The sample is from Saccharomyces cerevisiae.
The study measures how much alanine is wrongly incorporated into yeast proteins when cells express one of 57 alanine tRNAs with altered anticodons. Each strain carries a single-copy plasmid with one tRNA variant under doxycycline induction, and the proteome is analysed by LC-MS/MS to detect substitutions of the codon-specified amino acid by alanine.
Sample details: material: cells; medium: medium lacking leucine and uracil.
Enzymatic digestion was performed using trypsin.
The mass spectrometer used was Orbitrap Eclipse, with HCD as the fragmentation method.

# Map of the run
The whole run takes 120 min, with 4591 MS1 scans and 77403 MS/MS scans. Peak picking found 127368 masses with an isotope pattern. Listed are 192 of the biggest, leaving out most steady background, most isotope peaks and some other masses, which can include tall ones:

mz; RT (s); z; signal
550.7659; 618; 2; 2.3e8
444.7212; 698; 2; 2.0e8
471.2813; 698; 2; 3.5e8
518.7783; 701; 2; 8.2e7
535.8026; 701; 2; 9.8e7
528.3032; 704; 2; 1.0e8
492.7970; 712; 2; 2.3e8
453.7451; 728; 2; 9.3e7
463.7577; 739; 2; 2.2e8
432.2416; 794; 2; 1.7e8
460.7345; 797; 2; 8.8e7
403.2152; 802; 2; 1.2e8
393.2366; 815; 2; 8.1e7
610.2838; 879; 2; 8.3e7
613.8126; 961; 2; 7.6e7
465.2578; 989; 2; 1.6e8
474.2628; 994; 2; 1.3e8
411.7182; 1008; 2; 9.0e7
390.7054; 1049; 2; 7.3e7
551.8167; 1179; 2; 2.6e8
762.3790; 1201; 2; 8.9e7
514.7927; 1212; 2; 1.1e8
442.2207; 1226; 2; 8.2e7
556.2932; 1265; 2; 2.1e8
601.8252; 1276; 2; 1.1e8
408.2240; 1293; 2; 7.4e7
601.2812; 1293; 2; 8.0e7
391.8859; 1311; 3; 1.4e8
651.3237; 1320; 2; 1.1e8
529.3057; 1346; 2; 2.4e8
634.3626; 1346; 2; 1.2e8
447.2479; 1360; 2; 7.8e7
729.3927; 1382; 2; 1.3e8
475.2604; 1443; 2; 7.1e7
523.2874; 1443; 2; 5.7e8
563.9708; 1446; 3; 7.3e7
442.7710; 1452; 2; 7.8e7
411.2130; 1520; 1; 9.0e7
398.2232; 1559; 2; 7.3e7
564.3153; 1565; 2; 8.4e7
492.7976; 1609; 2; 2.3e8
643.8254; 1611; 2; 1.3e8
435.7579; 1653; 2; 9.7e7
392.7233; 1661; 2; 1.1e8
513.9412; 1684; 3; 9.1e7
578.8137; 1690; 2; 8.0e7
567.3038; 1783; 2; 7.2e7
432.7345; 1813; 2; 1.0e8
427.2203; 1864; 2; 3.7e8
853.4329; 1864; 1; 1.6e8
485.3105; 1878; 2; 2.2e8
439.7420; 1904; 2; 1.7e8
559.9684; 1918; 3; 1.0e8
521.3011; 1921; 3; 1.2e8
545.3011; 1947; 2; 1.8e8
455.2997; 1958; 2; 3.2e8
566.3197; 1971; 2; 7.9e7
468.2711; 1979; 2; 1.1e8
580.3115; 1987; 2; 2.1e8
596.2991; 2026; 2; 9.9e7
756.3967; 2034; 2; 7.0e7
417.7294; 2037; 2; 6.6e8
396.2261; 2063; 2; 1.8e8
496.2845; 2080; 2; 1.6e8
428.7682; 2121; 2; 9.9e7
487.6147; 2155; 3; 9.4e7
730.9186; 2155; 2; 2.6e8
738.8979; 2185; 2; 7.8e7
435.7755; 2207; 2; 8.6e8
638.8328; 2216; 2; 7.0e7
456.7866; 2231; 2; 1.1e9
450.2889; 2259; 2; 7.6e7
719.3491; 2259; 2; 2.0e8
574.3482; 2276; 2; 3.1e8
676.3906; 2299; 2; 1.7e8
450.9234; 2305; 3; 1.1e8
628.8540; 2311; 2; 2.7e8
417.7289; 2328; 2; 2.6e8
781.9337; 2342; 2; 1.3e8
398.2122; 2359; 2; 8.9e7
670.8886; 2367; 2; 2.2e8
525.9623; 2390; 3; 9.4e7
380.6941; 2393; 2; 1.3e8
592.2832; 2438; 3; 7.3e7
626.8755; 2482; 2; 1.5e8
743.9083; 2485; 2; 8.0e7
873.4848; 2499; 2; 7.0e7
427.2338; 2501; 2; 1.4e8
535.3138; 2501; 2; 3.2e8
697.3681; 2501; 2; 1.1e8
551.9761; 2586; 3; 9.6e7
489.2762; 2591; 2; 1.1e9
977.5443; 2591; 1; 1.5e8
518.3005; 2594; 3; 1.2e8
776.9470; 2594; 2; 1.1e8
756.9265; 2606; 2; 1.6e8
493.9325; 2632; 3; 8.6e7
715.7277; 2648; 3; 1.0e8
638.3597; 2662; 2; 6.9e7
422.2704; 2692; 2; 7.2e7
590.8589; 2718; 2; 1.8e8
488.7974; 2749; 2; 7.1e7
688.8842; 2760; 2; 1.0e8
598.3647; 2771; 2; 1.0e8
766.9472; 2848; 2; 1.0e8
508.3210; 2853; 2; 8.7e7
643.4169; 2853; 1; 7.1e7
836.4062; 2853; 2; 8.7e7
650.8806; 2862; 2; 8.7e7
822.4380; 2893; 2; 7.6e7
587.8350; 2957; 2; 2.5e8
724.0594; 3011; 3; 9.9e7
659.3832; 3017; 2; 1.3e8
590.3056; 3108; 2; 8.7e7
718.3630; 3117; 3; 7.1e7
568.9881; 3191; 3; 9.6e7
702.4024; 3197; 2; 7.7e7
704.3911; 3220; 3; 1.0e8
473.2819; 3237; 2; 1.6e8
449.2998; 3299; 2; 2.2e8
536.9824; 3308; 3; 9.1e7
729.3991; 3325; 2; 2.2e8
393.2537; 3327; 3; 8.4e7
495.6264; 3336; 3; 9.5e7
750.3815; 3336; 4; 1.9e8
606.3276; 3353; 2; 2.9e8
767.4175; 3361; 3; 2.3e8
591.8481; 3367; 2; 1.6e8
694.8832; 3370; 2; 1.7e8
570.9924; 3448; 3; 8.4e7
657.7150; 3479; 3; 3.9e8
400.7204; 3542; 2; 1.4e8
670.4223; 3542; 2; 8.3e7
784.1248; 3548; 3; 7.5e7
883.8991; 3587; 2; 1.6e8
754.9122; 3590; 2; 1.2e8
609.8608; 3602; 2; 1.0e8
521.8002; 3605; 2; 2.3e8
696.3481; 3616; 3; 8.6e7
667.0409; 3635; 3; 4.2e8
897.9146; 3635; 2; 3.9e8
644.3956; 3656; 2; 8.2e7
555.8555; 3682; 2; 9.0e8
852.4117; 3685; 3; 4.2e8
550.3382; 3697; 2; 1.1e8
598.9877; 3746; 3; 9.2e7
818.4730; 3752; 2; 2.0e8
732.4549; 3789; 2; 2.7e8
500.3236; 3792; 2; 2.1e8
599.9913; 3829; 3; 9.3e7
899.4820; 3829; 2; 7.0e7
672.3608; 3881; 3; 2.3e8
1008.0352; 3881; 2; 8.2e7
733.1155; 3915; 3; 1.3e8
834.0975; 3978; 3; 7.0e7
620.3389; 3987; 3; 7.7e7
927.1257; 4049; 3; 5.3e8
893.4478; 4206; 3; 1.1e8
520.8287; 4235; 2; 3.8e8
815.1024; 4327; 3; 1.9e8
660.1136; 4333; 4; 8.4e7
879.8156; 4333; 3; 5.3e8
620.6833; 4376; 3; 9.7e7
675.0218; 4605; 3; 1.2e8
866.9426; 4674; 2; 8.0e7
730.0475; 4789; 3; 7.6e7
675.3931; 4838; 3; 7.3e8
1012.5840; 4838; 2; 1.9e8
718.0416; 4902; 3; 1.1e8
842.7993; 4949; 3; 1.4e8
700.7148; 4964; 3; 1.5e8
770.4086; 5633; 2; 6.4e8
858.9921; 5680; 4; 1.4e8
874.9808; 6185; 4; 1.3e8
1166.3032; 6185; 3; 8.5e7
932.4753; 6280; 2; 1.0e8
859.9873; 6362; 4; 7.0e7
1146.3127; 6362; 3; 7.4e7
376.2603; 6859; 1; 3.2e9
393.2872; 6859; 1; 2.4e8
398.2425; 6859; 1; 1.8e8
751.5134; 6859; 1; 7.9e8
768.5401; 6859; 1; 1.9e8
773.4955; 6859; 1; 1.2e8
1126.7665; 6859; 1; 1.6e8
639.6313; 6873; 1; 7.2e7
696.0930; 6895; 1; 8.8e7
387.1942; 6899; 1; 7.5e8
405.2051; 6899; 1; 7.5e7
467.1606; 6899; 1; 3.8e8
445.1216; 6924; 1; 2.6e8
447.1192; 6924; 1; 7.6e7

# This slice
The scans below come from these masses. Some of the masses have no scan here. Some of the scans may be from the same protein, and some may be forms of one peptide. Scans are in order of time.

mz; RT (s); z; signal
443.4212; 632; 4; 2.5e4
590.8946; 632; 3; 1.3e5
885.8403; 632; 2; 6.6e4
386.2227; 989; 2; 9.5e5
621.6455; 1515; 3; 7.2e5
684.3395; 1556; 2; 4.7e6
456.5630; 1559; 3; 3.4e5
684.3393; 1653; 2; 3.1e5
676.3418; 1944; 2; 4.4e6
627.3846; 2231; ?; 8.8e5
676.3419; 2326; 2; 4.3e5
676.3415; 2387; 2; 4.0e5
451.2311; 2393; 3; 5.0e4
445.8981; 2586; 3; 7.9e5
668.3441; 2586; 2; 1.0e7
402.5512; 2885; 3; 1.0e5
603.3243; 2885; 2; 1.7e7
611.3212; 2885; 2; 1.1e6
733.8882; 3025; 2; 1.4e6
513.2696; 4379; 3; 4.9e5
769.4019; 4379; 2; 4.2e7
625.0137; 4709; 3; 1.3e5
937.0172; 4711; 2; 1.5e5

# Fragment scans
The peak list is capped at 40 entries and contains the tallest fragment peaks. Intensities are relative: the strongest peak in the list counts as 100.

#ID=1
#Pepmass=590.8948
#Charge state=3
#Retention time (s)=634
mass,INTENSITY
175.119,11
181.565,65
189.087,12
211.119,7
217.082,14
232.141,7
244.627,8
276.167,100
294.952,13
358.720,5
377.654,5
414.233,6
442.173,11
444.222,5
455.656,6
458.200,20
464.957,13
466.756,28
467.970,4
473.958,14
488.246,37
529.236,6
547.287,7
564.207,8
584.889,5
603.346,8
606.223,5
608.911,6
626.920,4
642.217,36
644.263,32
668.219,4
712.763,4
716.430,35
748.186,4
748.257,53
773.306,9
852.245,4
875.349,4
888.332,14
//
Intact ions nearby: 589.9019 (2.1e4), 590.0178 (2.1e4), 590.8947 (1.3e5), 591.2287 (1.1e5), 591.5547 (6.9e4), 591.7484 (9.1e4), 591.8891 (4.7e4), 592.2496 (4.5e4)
Sequence: ARDDADEDEEDPDTR and a sodium ion in place of a proton (+21.982 Da), position not fixed by the fragments
Estimated confidence: highly likely, 90%
Protein: V-type proton ATPase subunit B (VMA2, P16140)
Annotated peaks: 175.119 (y1), 276.167 (y2), 488.246 (y4), 244.627 (y4++), 442.173 (y7++), 564.207 (y9++), 458.200 (b4), 529.236 (b5), 644.263 (b6), 773.306 (b7), 888.332 (b8), 642.217 (b11++), 748.257 (b13++), 211.119 (b2-NH3), 584.889 (p-H2O+++), 189.087 (int DT-CO), 217.082 (int DT)

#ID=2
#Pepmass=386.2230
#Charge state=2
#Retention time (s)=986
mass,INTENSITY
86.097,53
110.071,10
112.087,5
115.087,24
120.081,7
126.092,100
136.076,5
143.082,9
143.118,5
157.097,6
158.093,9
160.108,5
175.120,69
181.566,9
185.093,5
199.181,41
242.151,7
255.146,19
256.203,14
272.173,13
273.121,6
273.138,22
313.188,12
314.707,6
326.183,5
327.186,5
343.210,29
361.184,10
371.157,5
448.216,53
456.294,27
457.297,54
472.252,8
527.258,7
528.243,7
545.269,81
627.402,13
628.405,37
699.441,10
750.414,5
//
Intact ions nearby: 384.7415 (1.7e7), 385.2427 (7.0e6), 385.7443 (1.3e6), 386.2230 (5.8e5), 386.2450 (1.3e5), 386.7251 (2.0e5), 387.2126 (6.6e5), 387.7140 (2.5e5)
Sequence: IIPSADR
Estimated confidence: highly likely, 85%
Protein: Nucleoporin NUP82 (NUP82, P40368)
Annotated peaks: 175.120 (y1), 361.184 (y3), 448.216 (y4), 545.269 (y5), 273.138 (y5++), 158.093 (y1-NH3), 273.121 (y2-NH3), 527.258 (y5-H2O), 528.243 (y5-NH3), 199.181 (a2), 157.097 (int PS-CO), 185.093 (int PS), 371.157 (int PSAD), 86.097 (imm L/I), 112.087 (imm R-NH3)

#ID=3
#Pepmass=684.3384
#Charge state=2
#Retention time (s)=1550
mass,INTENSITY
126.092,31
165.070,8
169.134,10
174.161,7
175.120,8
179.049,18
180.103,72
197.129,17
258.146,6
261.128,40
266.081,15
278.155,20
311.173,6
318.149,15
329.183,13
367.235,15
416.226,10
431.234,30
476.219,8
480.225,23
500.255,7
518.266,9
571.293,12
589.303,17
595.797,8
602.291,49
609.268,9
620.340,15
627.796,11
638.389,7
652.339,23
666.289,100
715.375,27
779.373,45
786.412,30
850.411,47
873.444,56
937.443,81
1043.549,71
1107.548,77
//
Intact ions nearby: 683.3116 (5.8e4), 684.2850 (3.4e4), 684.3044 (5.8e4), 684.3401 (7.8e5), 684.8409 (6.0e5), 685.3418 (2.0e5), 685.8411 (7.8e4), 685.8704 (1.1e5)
Sequence: LM(ox)K(ac)SAIGEGM(ox)TR
Estimated confidence: almost certain, 99%
Protein: V-type proton ATPase subunit B (VMA2, P16140)
Annotated peaks: 175.120 (y1), 480.225 (y4), 609.268 (y5), 666.289 (y6), 779.373 (y7), 850.411 (y8), 937.443 (y9), 1107.548 (y10), 627.796 (y11++), 261.128 (b2), 431.234 (b3), 518.266 (b4), 589.303 (b5), 416.226 (y4-CH4SO), 602.291 (y6-CH4SO), 715.375 (y7-CH4SO), 786.412 (y8-CH4SO), 873.444 (y9-CH4SO), 1043.549 (y10-CH4SO), 595.797 (y11-CH4SO++), 197.129 (b2-CH4SO), 367.235 (b3-CH4SO), 500.255 (b4-H2O), 571.293 (b5-H2O), 638.389 (b6-CH4SO), 652.339 (p-CH4SO++), 258.146 (int K(ac)S), 311.173 (int K(ac)SA-H2O), 318.149 (int M(ox)K(ac)), 329.183 (int K(ac)SA), 476.219 (int M(ox)K(ac)SA), 126.092 (imm K(ac)-NH3)

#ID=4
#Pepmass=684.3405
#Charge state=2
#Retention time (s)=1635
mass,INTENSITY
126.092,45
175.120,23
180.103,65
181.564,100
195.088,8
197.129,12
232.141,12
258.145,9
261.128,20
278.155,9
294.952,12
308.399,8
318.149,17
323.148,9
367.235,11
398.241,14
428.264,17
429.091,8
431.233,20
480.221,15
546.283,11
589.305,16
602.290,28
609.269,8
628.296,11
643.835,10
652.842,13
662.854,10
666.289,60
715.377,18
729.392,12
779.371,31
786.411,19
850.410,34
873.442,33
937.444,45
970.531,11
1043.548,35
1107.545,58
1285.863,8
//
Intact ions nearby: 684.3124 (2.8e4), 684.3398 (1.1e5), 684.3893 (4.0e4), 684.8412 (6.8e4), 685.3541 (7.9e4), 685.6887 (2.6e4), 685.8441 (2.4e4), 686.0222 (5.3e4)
The same precursor as scan 3. Recurring here: that scan's y1, y4, y5, y6, y7, y8, y9 and y10.
Sequence: LM(ox)K(ac)SAIGEGM(ox)TR
Estimated confidence: almost certain, 99%
Protein: V-type proton ATPase subunit B (VMA2, P16140)
Annotated peaks: 175.120 (y1), 480.221 (y4), 609.269 (y5), 666.289 (y6), 779.371 (y7), 850.410 (y8), 937.444 (y9), 1107.545 (y10), 261.128 (b2), 431.233 (b3), 589.305 (b5), 602.290 (y6-CH4SO), 715.377 (y7-CH4SO), 786.411 (y8-CH4SO), 873.442 (y9-CH4SO), 1043.548 (y10-CH4SO), 197.129 (b2-CH4SO), 367.235 (b3-CH4SO), 126.092 (imm K(ac)-NH3)

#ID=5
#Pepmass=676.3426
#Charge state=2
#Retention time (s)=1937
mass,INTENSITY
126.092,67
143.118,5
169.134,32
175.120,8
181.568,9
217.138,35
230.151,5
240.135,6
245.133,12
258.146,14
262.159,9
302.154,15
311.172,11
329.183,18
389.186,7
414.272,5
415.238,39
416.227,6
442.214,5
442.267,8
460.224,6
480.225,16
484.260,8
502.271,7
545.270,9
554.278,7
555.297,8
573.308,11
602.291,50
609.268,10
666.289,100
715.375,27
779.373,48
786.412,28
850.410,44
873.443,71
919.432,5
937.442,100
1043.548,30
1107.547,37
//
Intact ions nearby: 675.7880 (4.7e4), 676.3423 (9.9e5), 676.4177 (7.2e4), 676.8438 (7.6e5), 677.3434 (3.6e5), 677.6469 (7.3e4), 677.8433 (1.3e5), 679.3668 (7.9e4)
Relative to scan 3, this peptide measures about 15.99 Da lighter. Shared peaks include that scan's y1, y4, y5, y6, y7, y8, y9 and y10. Moved by the same mass: scan 3's b2 to 245.133, b3 to 415.238, b4 to 502.271, b5 to 573.308.
Sequence: LMK(ac)SAIGEGM(ox)TR
Estimated confidence: almost certain, 99%
Protein: V-type proton ATPase subunit B (VMA2, P16140)
Annotated peaks: 175.120 (y1), 480.225 (y4), 609.268 (y5), 666.289 (y6), 779.373 (y7), 850.410 (y8), 937.442 (y9), 1107.547 (y10), 554.278 (y10++), 245.133 (b2), 415.238 (b3), 502.271 (b4), 573.308 (b5), 416.227 (y4-CH4SO), 602.291 (y6-CH4SO), 715.375 (y7-CH4SO), 786.412 (y8-CH4SO), 873.443 (y9-CH4SO), 919.432 (y9-H2O), 460.224 (y9-H2O++), 1043.548 (y10-CH4SO), 545.270 (y10-H2O++), 484.260 (b4-H2O), 555.297 (b5-H2O), 217.138 (a2), 230.151 (int K(ac)S-CO), 240.135 (int K(ac)S-H2O), 258.146 (int K(ac)S), 302.154 (int MK(ac)), 311.172 (int K(ac)SA-H2O), 329.183 (int K(ac)SA), 389.186 (int MK(ac)S), 442.267 (int K(ac)SAI), 126.092 (imm K(ac)-NH3), 143.118 (imm K(ac))

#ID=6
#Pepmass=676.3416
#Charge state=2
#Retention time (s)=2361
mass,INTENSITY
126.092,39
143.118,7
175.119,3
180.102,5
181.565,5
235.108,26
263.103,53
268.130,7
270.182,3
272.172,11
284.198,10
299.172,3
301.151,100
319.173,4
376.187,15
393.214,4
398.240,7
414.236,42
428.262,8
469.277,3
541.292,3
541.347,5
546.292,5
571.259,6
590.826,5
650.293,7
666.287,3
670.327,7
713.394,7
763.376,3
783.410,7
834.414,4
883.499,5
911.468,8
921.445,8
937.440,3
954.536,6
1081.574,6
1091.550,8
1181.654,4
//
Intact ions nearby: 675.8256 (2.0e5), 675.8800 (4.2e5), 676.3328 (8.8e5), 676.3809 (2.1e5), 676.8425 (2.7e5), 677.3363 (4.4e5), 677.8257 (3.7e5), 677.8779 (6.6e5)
Relative to scan 3, the neutral mass is about 15.99 Da lighter. Shared peaks include that scan's y1. Moved by the same mass: scan 3's y6 to 650.293, y7 to 763.376, y8 to 834.414, y9 to 921.445, y10 to 1091.550.
Sequence: LM(ox)K(ac)SAIGEGMTR
Estimated confidence: highly likely, 90%
Protein: V-type proton ATPase subunit B (VMA2, P16140)
Annotated peaks: 175.119 (y1), 650.293 (y6), 763.376 (y7), 834.414 (y8), 921.445 (y9), 1091.550 (y10), 126.092 (imm K(ac)-NH3), 143.118 (imm K(ac))

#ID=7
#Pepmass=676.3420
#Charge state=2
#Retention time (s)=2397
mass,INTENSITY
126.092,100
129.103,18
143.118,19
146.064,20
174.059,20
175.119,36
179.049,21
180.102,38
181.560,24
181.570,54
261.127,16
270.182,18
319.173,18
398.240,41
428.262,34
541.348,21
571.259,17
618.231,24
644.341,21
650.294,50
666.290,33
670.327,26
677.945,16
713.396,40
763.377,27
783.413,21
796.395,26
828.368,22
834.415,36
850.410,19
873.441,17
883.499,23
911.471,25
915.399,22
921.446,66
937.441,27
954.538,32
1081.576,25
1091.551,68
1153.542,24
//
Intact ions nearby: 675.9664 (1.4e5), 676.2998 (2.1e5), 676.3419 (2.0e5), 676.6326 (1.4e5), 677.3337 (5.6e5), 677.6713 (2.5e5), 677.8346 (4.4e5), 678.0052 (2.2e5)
The same precursor as scan 6. Recurring here: scan 6's y1, y6, y7, y8, y9 and y10.
Sequence: LM(ox)K(ac)SAIGEGMTR
Estimated confidence: almost certain, 99%
Protein: V-type proton ATPase subunit B (VMA2, P16140)
Annotated peaks: 175.119 (y1), 650.294 (y6), 763.377 (y7), 834.415 (y8), 921.446 (y9), 1091.551 (y10), 261.127 (b2), 644.341 (p-CH4SO++), 126.092 (imm K(ac)-NH3), 143.118 (imm K(ac))

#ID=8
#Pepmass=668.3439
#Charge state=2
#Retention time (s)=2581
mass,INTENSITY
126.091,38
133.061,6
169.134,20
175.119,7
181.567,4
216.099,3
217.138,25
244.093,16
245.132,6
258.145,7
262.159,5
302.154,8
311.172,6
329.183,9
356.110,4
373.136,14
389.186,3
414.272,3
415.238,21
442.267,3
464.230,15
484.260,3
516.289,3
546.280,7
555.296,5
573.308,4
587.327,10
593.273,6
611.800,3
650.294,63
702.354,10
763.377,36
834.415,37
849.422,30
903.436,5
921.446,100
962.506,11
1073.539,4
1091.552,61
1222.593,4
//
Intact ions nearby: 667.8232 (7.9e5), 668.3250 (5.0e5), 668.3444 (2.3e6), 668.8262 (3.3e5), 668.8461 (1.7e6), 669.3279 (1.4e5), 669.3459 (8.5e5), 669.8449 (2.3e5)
Relative to scan 6, this peptide measures about 16.00 Da lighter. Recurring here: scan 6's y1, y6, y7, y8, y9 and y10.
Sequence: LMK(ac)SAIGEGMTR
Estimated confidence: almost certain, 99%
Protein: V-type proton ATPase subunit B (VMA2, P16140)
Annotated peaks: 175.119 (y1), 464.230 (y4), 593.273 (y5), 650.294 (y6), 763.377 (y7), 834.415 (y8), 921.446 (y9), 1091.552 (y10), 546.280 (y10++), 1222.593 (y11), 611.800 (y11++), 245.132 (b2), 415.238 (b3), 573.308 (b5), 903.436 (y9-H2O), 1073.539 (y10-H2O), 484.260 (b4-H2O), 555.296 (b5-H2O), 217.138 (a2), 244.093 (int GEG), 258.145 (int K(ac)S), 302.154 (int MK(ac)), 311.172 (int K(ac)SA-H2O), 329.183 (int K(ac)SA), 389.186 (int MK(ac)S), 442.267 (int K(ac)SAI), 126.091 (imm K(ac)-NH3)

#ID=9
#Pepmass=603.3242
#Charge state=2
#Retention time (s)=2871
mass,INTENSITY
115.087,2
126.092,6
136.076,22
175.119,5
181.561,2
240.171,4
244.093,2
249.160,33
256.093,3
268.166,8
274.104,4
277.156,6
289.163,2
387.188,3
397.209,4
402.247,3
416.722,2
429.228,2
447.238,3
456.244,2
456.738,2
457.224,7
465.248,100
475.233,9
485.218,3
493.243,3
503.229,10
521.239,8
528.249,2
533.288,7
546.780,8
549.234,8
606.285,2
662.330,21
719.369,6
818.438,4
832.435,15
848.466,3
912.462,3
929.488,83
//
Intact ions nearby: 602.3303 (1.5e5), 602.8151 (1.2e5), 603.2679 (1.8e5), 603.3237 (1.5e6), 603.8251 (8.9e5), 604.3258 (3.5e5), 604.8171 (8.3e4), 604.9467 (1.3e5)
Sequence: IYPK(ac)EMLNR
Estimated confidence: almost certain, 99%
Protein: V-type proton ATPase subunit B (VMA2, P16140)
Annotated peaks: 175.119 (y1), 289.163 (y2), 402.247 (y3), 533.288 (y4), 662.330 (y5), 832.435 (y6), 416.722 (y6++), 929.488 (y7), 465.248 (y7++), 546.780 (y8++), 277.156 (b2), 912.462 (y7-NH3), 456.244 (y7-H2O++), 456.738 (y7-NH3++), 249.160 (a2), 240.171 (int PK(ac)-CO), 268.166 (int PK(ac)), 397.209 (int PK(ac)E), 528.249 (int PK(ac)EM), 126.092 (imm K(ac)-NH3), 136.076 (imm Y)

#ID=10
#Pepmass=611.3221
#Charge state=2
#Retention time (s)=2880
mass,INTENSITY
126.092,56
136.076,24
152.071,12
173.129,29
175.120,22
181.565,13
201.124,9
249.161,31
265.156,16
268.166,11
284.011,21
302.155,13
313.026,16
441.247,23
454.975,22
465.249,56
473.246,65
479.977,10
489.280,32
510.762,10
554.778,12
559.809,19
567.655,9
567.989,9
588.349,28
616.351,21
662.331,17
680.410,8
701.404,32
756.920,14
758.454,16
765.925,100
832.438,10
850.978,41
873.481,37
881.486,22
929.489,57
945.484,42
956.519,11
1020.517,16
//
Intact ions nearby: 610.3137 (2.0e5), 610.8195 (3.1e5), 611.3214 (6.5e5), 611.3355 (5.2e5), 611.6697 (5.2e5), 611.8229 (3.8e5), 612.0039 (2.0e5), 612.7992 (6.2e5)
Relative to scan 9, the neutral mass is about 16.00 Da heavier. The peaks in common include that scan's y1. Shifted by that mass, divided by the ion's charge: scan 9's y7 to 945.484, y7++ to 473.246, y8++ to 554.778.
Sequence: IYPK(ac)EM(ox)LNR
Estimated confidence: more likely than not, 70%
Also possible: IYP(ox)K(ac)EMLNR, less likely, 15%
Protein: V-type proton ATPase subunit B (VMA2, P16140)
Annotated peaks under the best match: 175.120 (y1), 945.484 (y7), 473.246 (y7++), 554.778 (y8++), 881.486 (y7-CH4SO), 441.247 (y7-CH4SO++), 249.161 (a2), 126.092 (imm K(ac)-NH3), 136.076 (imm Y)

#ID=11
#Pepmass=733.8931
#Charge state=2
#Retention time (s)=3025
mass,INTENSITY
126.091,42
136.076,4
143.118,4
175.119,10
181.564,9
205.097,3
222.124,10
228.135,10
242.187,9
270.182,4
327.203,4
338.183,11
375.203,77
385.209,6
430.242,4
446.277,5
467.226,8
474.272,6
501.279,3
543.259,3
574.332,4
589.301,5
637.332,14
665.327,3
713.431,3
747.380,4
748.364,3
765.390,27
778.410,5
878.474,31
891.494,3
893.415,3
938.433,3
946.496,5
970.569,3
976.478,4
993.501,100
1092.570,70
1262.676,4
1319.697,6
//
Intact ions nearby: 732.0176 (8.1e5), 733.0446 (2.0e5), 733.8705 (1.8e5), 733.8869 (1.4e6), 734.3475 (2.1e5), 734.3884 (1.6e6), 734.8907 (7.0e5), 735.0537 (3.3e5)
Sequence: FGK(ac)VDIQK(ac)EYR
Estimated confidence: highly likely, 90%
Protein: Nucleoporin NUP82 (NUP82, P40368)
Annotated peaks: 175.119 (y1), 338.183 (y2), 467.226 (y3), 637.332 (y4), 765.390 (y5), 878.474 (y6), 993.501 (y7), 1092.570 (y8), 1262.676 (y9), 1319.697 (y10), 205.097 (b2), 375.203 (b3), 474.272 (b4), 589.301 (b5), 747.380 (y5-H2O), 748.364 (y5-NH3), 976.478 (y7-NH3), 446.277 (a4), 228.135 (int GK(ac)), 242.187 (int K(ac)V-CO), 270.182 (int K(ac)V), 327.203 (int GK(ac)V), 385.209 (int K(ac)VD), 126.091 (imm K(ac)-NH3), 136.076 (imm Y), 143.118 (imm K(ac))

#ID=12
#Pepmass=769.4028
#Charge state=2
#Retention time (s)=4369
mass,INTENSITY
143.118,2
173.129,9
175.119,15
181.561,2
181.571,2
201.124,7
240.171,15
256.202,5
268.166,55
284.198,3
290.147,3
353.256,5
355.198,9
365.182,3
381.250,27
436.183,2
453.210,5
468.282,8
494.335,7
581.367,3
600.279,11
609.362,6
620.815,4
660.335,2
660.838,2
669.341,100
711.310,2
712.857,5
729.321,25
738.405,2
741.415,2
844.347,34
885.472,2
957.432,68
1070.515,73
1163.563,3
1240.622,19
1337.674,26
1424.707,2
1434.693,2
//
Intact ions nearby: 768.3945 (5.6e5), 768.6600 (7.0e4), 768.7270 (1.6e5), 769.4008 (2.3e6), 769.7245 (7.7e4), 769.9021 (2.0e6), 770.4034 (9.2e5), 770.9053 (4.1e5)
Sequence: ISPK(ac)ILDEFYDR
Estimated confidence: almost certain, 99%
Protein: V-type proton ATPase subunit B (VMA2, P16140)
Annotated peaks: 175.119 (y1), 290.147 (y2), 453.210 (y3), 600.279 (y4), 729.321 (y5), 844.347 (y6), 957.432 (y7), 1070.515 (y8), 1240.622 (y9), 620.815 (y9++), 1337.674 (y10), 669.341 (y10++), 1424.707 (y11), 712.857 (y11++), 201.124 (b2), 468.282 (b4), 581.367 (b5), 436.183 (y3-NH3), 711.310 (y5-H2O), 660.335 (y10-H2O++), 173.129 (a2), 240.171 (int PK(ac)-CO), 256.202 (int K(ac)I-CO), 268.166 (int PK(ac)), 284.198 (int K(ac)I), 355.198 (int SPK(ac)), 381.250 (int PK(ac)I), 494.335 (int PK(ac)IL), 609.362 (int PK(ac)ILD), 738.405 (int PK(ac)ILDE), 143.118 (imm K(ac)), 660.838 (y10-H2O++ isotope)

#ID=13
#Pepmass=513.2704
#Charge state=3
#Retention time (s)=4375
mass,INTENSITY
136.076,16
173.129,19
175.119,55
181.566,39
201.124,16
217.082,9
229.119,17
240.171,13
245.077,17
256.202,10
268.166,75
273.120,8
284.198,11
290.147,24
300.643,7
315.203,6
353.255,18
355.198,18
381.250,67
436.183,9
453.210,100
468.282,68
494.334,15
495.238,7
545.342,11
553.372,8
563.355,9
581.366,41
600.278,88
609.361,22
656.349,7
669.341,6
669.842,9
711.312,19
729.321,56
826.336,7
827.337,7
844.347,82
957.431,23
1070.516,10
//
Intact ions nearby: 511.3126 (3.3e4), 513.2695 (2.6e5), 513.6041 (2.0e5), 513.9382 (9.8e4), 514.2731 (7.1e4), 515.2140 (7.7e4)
The same neutral mass as scan 12, at another charge and at about the same time. Recurring here: scan 12's y2, y3, y4, y5, y6, y7, y8 and y10++.
Sequence: ISPK(ac)ILDEFYDR
Estimated confidence: almost certain, 99%
Protein: V-type proton ATPase subunit B (VMA2, P16140)
Annotated peaks: 175.119 (y1), 290.147 (y2), 453.210 (y3), 600.278 (y4), 300.643 (y4++), 729.321 (y5), 844.347 (y6), 957.431 (y7), 1070.516 (y8), 669.341 (y10++), 201.124 (b2), 468.282 (b4), 581.366 (b5), 273.120 (y2-NH3), 436.183 (y3-NH3), 711.312 (y5-H2O), 826.336 (y6-H2O), 563.355 (b5-H2O), 173.129 (a2), 553.372 (a5), 217.082 (int DE-CO), 229.119 (int LD), 240.171 (int PK(ac)-CO), 245.077 (int DE), 256.202 (int K(ac)I-CO), 268.166 (int PK(ac)), 284.198 (int K(ac)I), 355.198 (int SPK(ac)), 381.250 (int PK(ac)I), 494.334 (int PK(ac)IL), 609.361 (int PK(ac)ILD), 136.076 (imm Y), 669.842 (y10++ isotope), 827.337 (y6-H2O isotope)

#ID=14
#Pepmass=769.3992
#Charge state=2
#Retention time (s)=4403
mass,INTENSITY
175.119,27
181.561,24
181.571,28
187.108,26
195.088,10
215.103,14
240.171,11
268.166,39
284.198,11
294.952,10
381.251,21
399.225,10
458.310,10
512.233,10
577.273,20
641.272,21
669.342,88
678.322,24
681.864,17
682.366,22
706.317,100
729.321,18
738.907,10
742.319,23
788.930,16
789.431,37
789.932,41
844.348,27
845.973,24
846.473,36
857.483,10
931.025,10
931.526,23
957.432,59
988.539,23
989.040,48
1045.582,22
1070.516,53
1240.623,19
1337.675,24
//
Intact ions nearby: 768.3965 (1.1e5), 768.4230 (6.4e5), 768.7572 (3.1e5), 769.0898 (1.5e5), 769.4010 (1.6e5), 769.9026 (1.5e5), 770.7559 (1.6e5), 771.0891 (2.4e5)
The same neutral mass as scan 13, in a different charge state and at about the same time. The peaks in common include scan 13's y1, y5, y6, y7, y8 and y10++.
Sequence: ISPK(ac)ILDEFYDR
Estimated confidence: almost certain, 99%
Protein: V-type proton ATPase subunit B (VMA2, P16140)
Annotated peaks: 175.119 (y1), 729.321 (y5), 844.348 (y6), 957.432 (y7), 1070.516 (y8), 1240.623 (y9), 1337.675 (y10), 669.342 (y10++), 381.251 (int PK(ac)I)

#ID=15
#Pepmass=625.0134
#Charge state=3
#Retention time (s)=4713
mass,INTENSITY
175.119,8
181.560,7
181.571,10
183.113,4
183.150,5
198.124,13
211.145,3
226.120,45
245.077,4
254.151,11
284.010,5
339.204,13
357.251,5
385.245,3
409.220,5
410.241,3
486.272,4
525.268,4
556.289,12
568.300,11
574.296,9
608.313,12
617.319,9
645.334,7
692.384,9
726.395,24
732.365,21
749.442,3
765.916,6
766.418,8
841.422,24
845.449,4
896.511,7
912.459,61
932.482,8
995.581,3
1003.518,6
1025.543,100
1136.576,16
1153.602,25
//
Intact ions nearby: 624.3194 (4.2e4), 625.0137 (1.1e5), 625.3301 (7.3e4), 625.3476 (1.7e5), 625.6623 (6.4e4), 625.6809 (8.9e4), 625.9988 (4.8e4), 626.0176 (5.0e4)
Sequence: LSALPIFQASLSASQSPR
Estimated confidence: highly likely, 90%
Protein: Nucleoporin NUP82 (NUP82, P40368)
Annotated peaks: 175.119 (y1), 574.296 (y5), 645.334 (y6), 732.365 (y7), 845.449 (y8), 932.482 (y9), 1003.518 (y10), 385.245 (b4), 556.289 (y5-H2O), 183.113 (b2-H2O), 254.151 (b3-H2O), 357.251 (a4)

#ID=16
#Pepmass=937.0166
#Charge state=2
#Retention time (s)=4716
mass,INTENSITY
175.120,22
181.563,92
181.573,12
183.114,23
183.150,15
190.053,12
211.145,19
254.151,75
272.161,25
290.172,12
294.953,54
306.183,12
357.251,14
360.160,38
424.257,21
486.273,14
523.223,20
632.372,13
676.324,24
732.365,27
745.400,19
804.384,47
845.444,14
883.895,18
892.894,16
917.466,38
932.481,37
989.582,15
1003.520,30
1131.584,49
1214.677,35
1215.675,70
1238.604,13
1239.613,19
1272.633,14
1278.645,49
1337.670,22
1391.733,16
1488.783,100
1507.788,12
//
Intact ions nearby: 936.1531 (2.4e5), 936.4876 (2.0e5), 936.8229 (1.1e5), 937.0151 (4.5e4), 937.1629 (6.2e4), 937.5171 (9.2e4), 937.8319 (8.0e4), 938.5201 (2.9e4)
Same neutral mass as scan 15, in a different charge state and at about the same time. Recurring here: that scan's y1, y7, y8, y9 and y10.
Sequence: LSALPIFQASLSASQSPR
Estimated confidence: almost certain, 99%
Protein: Nucleoporin NUP82 (NUP82, P40368)
Annotated peaks: 175.120 (y1), 732.365 (y7), 845.444 (y8), 932.481 (y9), 1003.520 (y10), 1131.584 (y11), 1278.645 (y12), 1391.733 (y13), 1488.783 (y14), 272.161 (b3), 183.114 (b2-H2O), 254.151 (b3-H2O), 486.273 (int PIFQ)

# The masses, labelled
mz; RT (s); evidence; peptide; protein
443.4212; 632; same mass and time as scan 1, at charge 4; ARDDADEDEEDPDTR and a sodium ion in place of a proton (+21.982 Da), position not fixed by the fragments; VMA2
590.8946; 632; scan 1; ARDDADEDEEDPDTR + a sodium ion in place of a proton (+21.982 Da) (site open); VMA2
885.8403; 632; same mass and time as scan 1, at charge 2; ARDDADEDEEDPDTR and a sodium ion in place of a proton (+21.982 Da), position not fixed by the fragments; VMA2
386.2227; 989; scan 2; IIPSADR; NUP82
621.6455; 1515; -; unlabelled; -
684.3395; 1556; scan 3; LM(ox)K(ac)SAIGEGM(ox)TR; VMA2
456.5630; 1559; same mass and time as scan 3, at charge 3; LM(ox)K(ac)SAIGEGM(ox)TR; VMA2
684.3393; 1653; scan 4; LM(ox)K(ac)SAIGEGM(ox)TR; VMA2
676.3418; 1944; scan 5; LMK(ac)SAIGEGM(ox)TR; VMA2
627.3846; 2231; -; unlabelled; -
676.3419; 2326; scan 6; LM(ox)K(ac)SAIGEGMTR; VMA2
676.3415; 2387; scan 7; LM(ox)K(ac)SAIGEGMTR; VMA2
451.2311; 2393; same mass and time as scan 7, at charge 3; LM(ox)K(ac)SAIGEGMTR; VMA2
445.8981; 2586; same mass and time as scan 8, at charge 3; LMK(ac)SAIGEGMTR; VMA2
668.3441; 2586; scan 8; LMK(ac)SAIGEGMTR; VMA2
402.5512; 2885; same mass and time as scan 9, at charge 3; IYPK(ac)EMLNR; VMA2
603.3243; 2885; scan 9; IYPK(ac)EMLNR; VMA2
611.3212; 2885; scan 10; IYPK(ac)EM(ox)LNR (site uncertain); VMA2
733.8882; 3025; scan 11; FGK(ac)VDIQK(ac)EYR; NUP82
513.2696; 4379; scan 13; ISPK(ac)ILDEFYDR; VMA2
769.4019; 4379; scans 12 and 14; ISPK(ac)ILDEFYDR; VMA2
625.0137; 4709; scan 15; LSALPIFQASLSASQSPR; NUP82
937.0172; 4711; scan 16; LSALPIFQASLSASQSPR; NUP82

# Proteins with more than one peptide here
- Scans 1, 3, 4, 5, 6, 7, 8, 9, 10, 12, 13 and 14: 4 peptides of V-type proton ATPase subunit B (VMA2, P16140). These scans cover residues 382-393 and 467-502 of its 517 residues.
- Scans 2, 11, 15 and 16: 3 peptides of Nucleoporin NUP82 (NUP82, P40368). These scans cover residues 7-24, 267-277 and 506-512 of its 713 residues.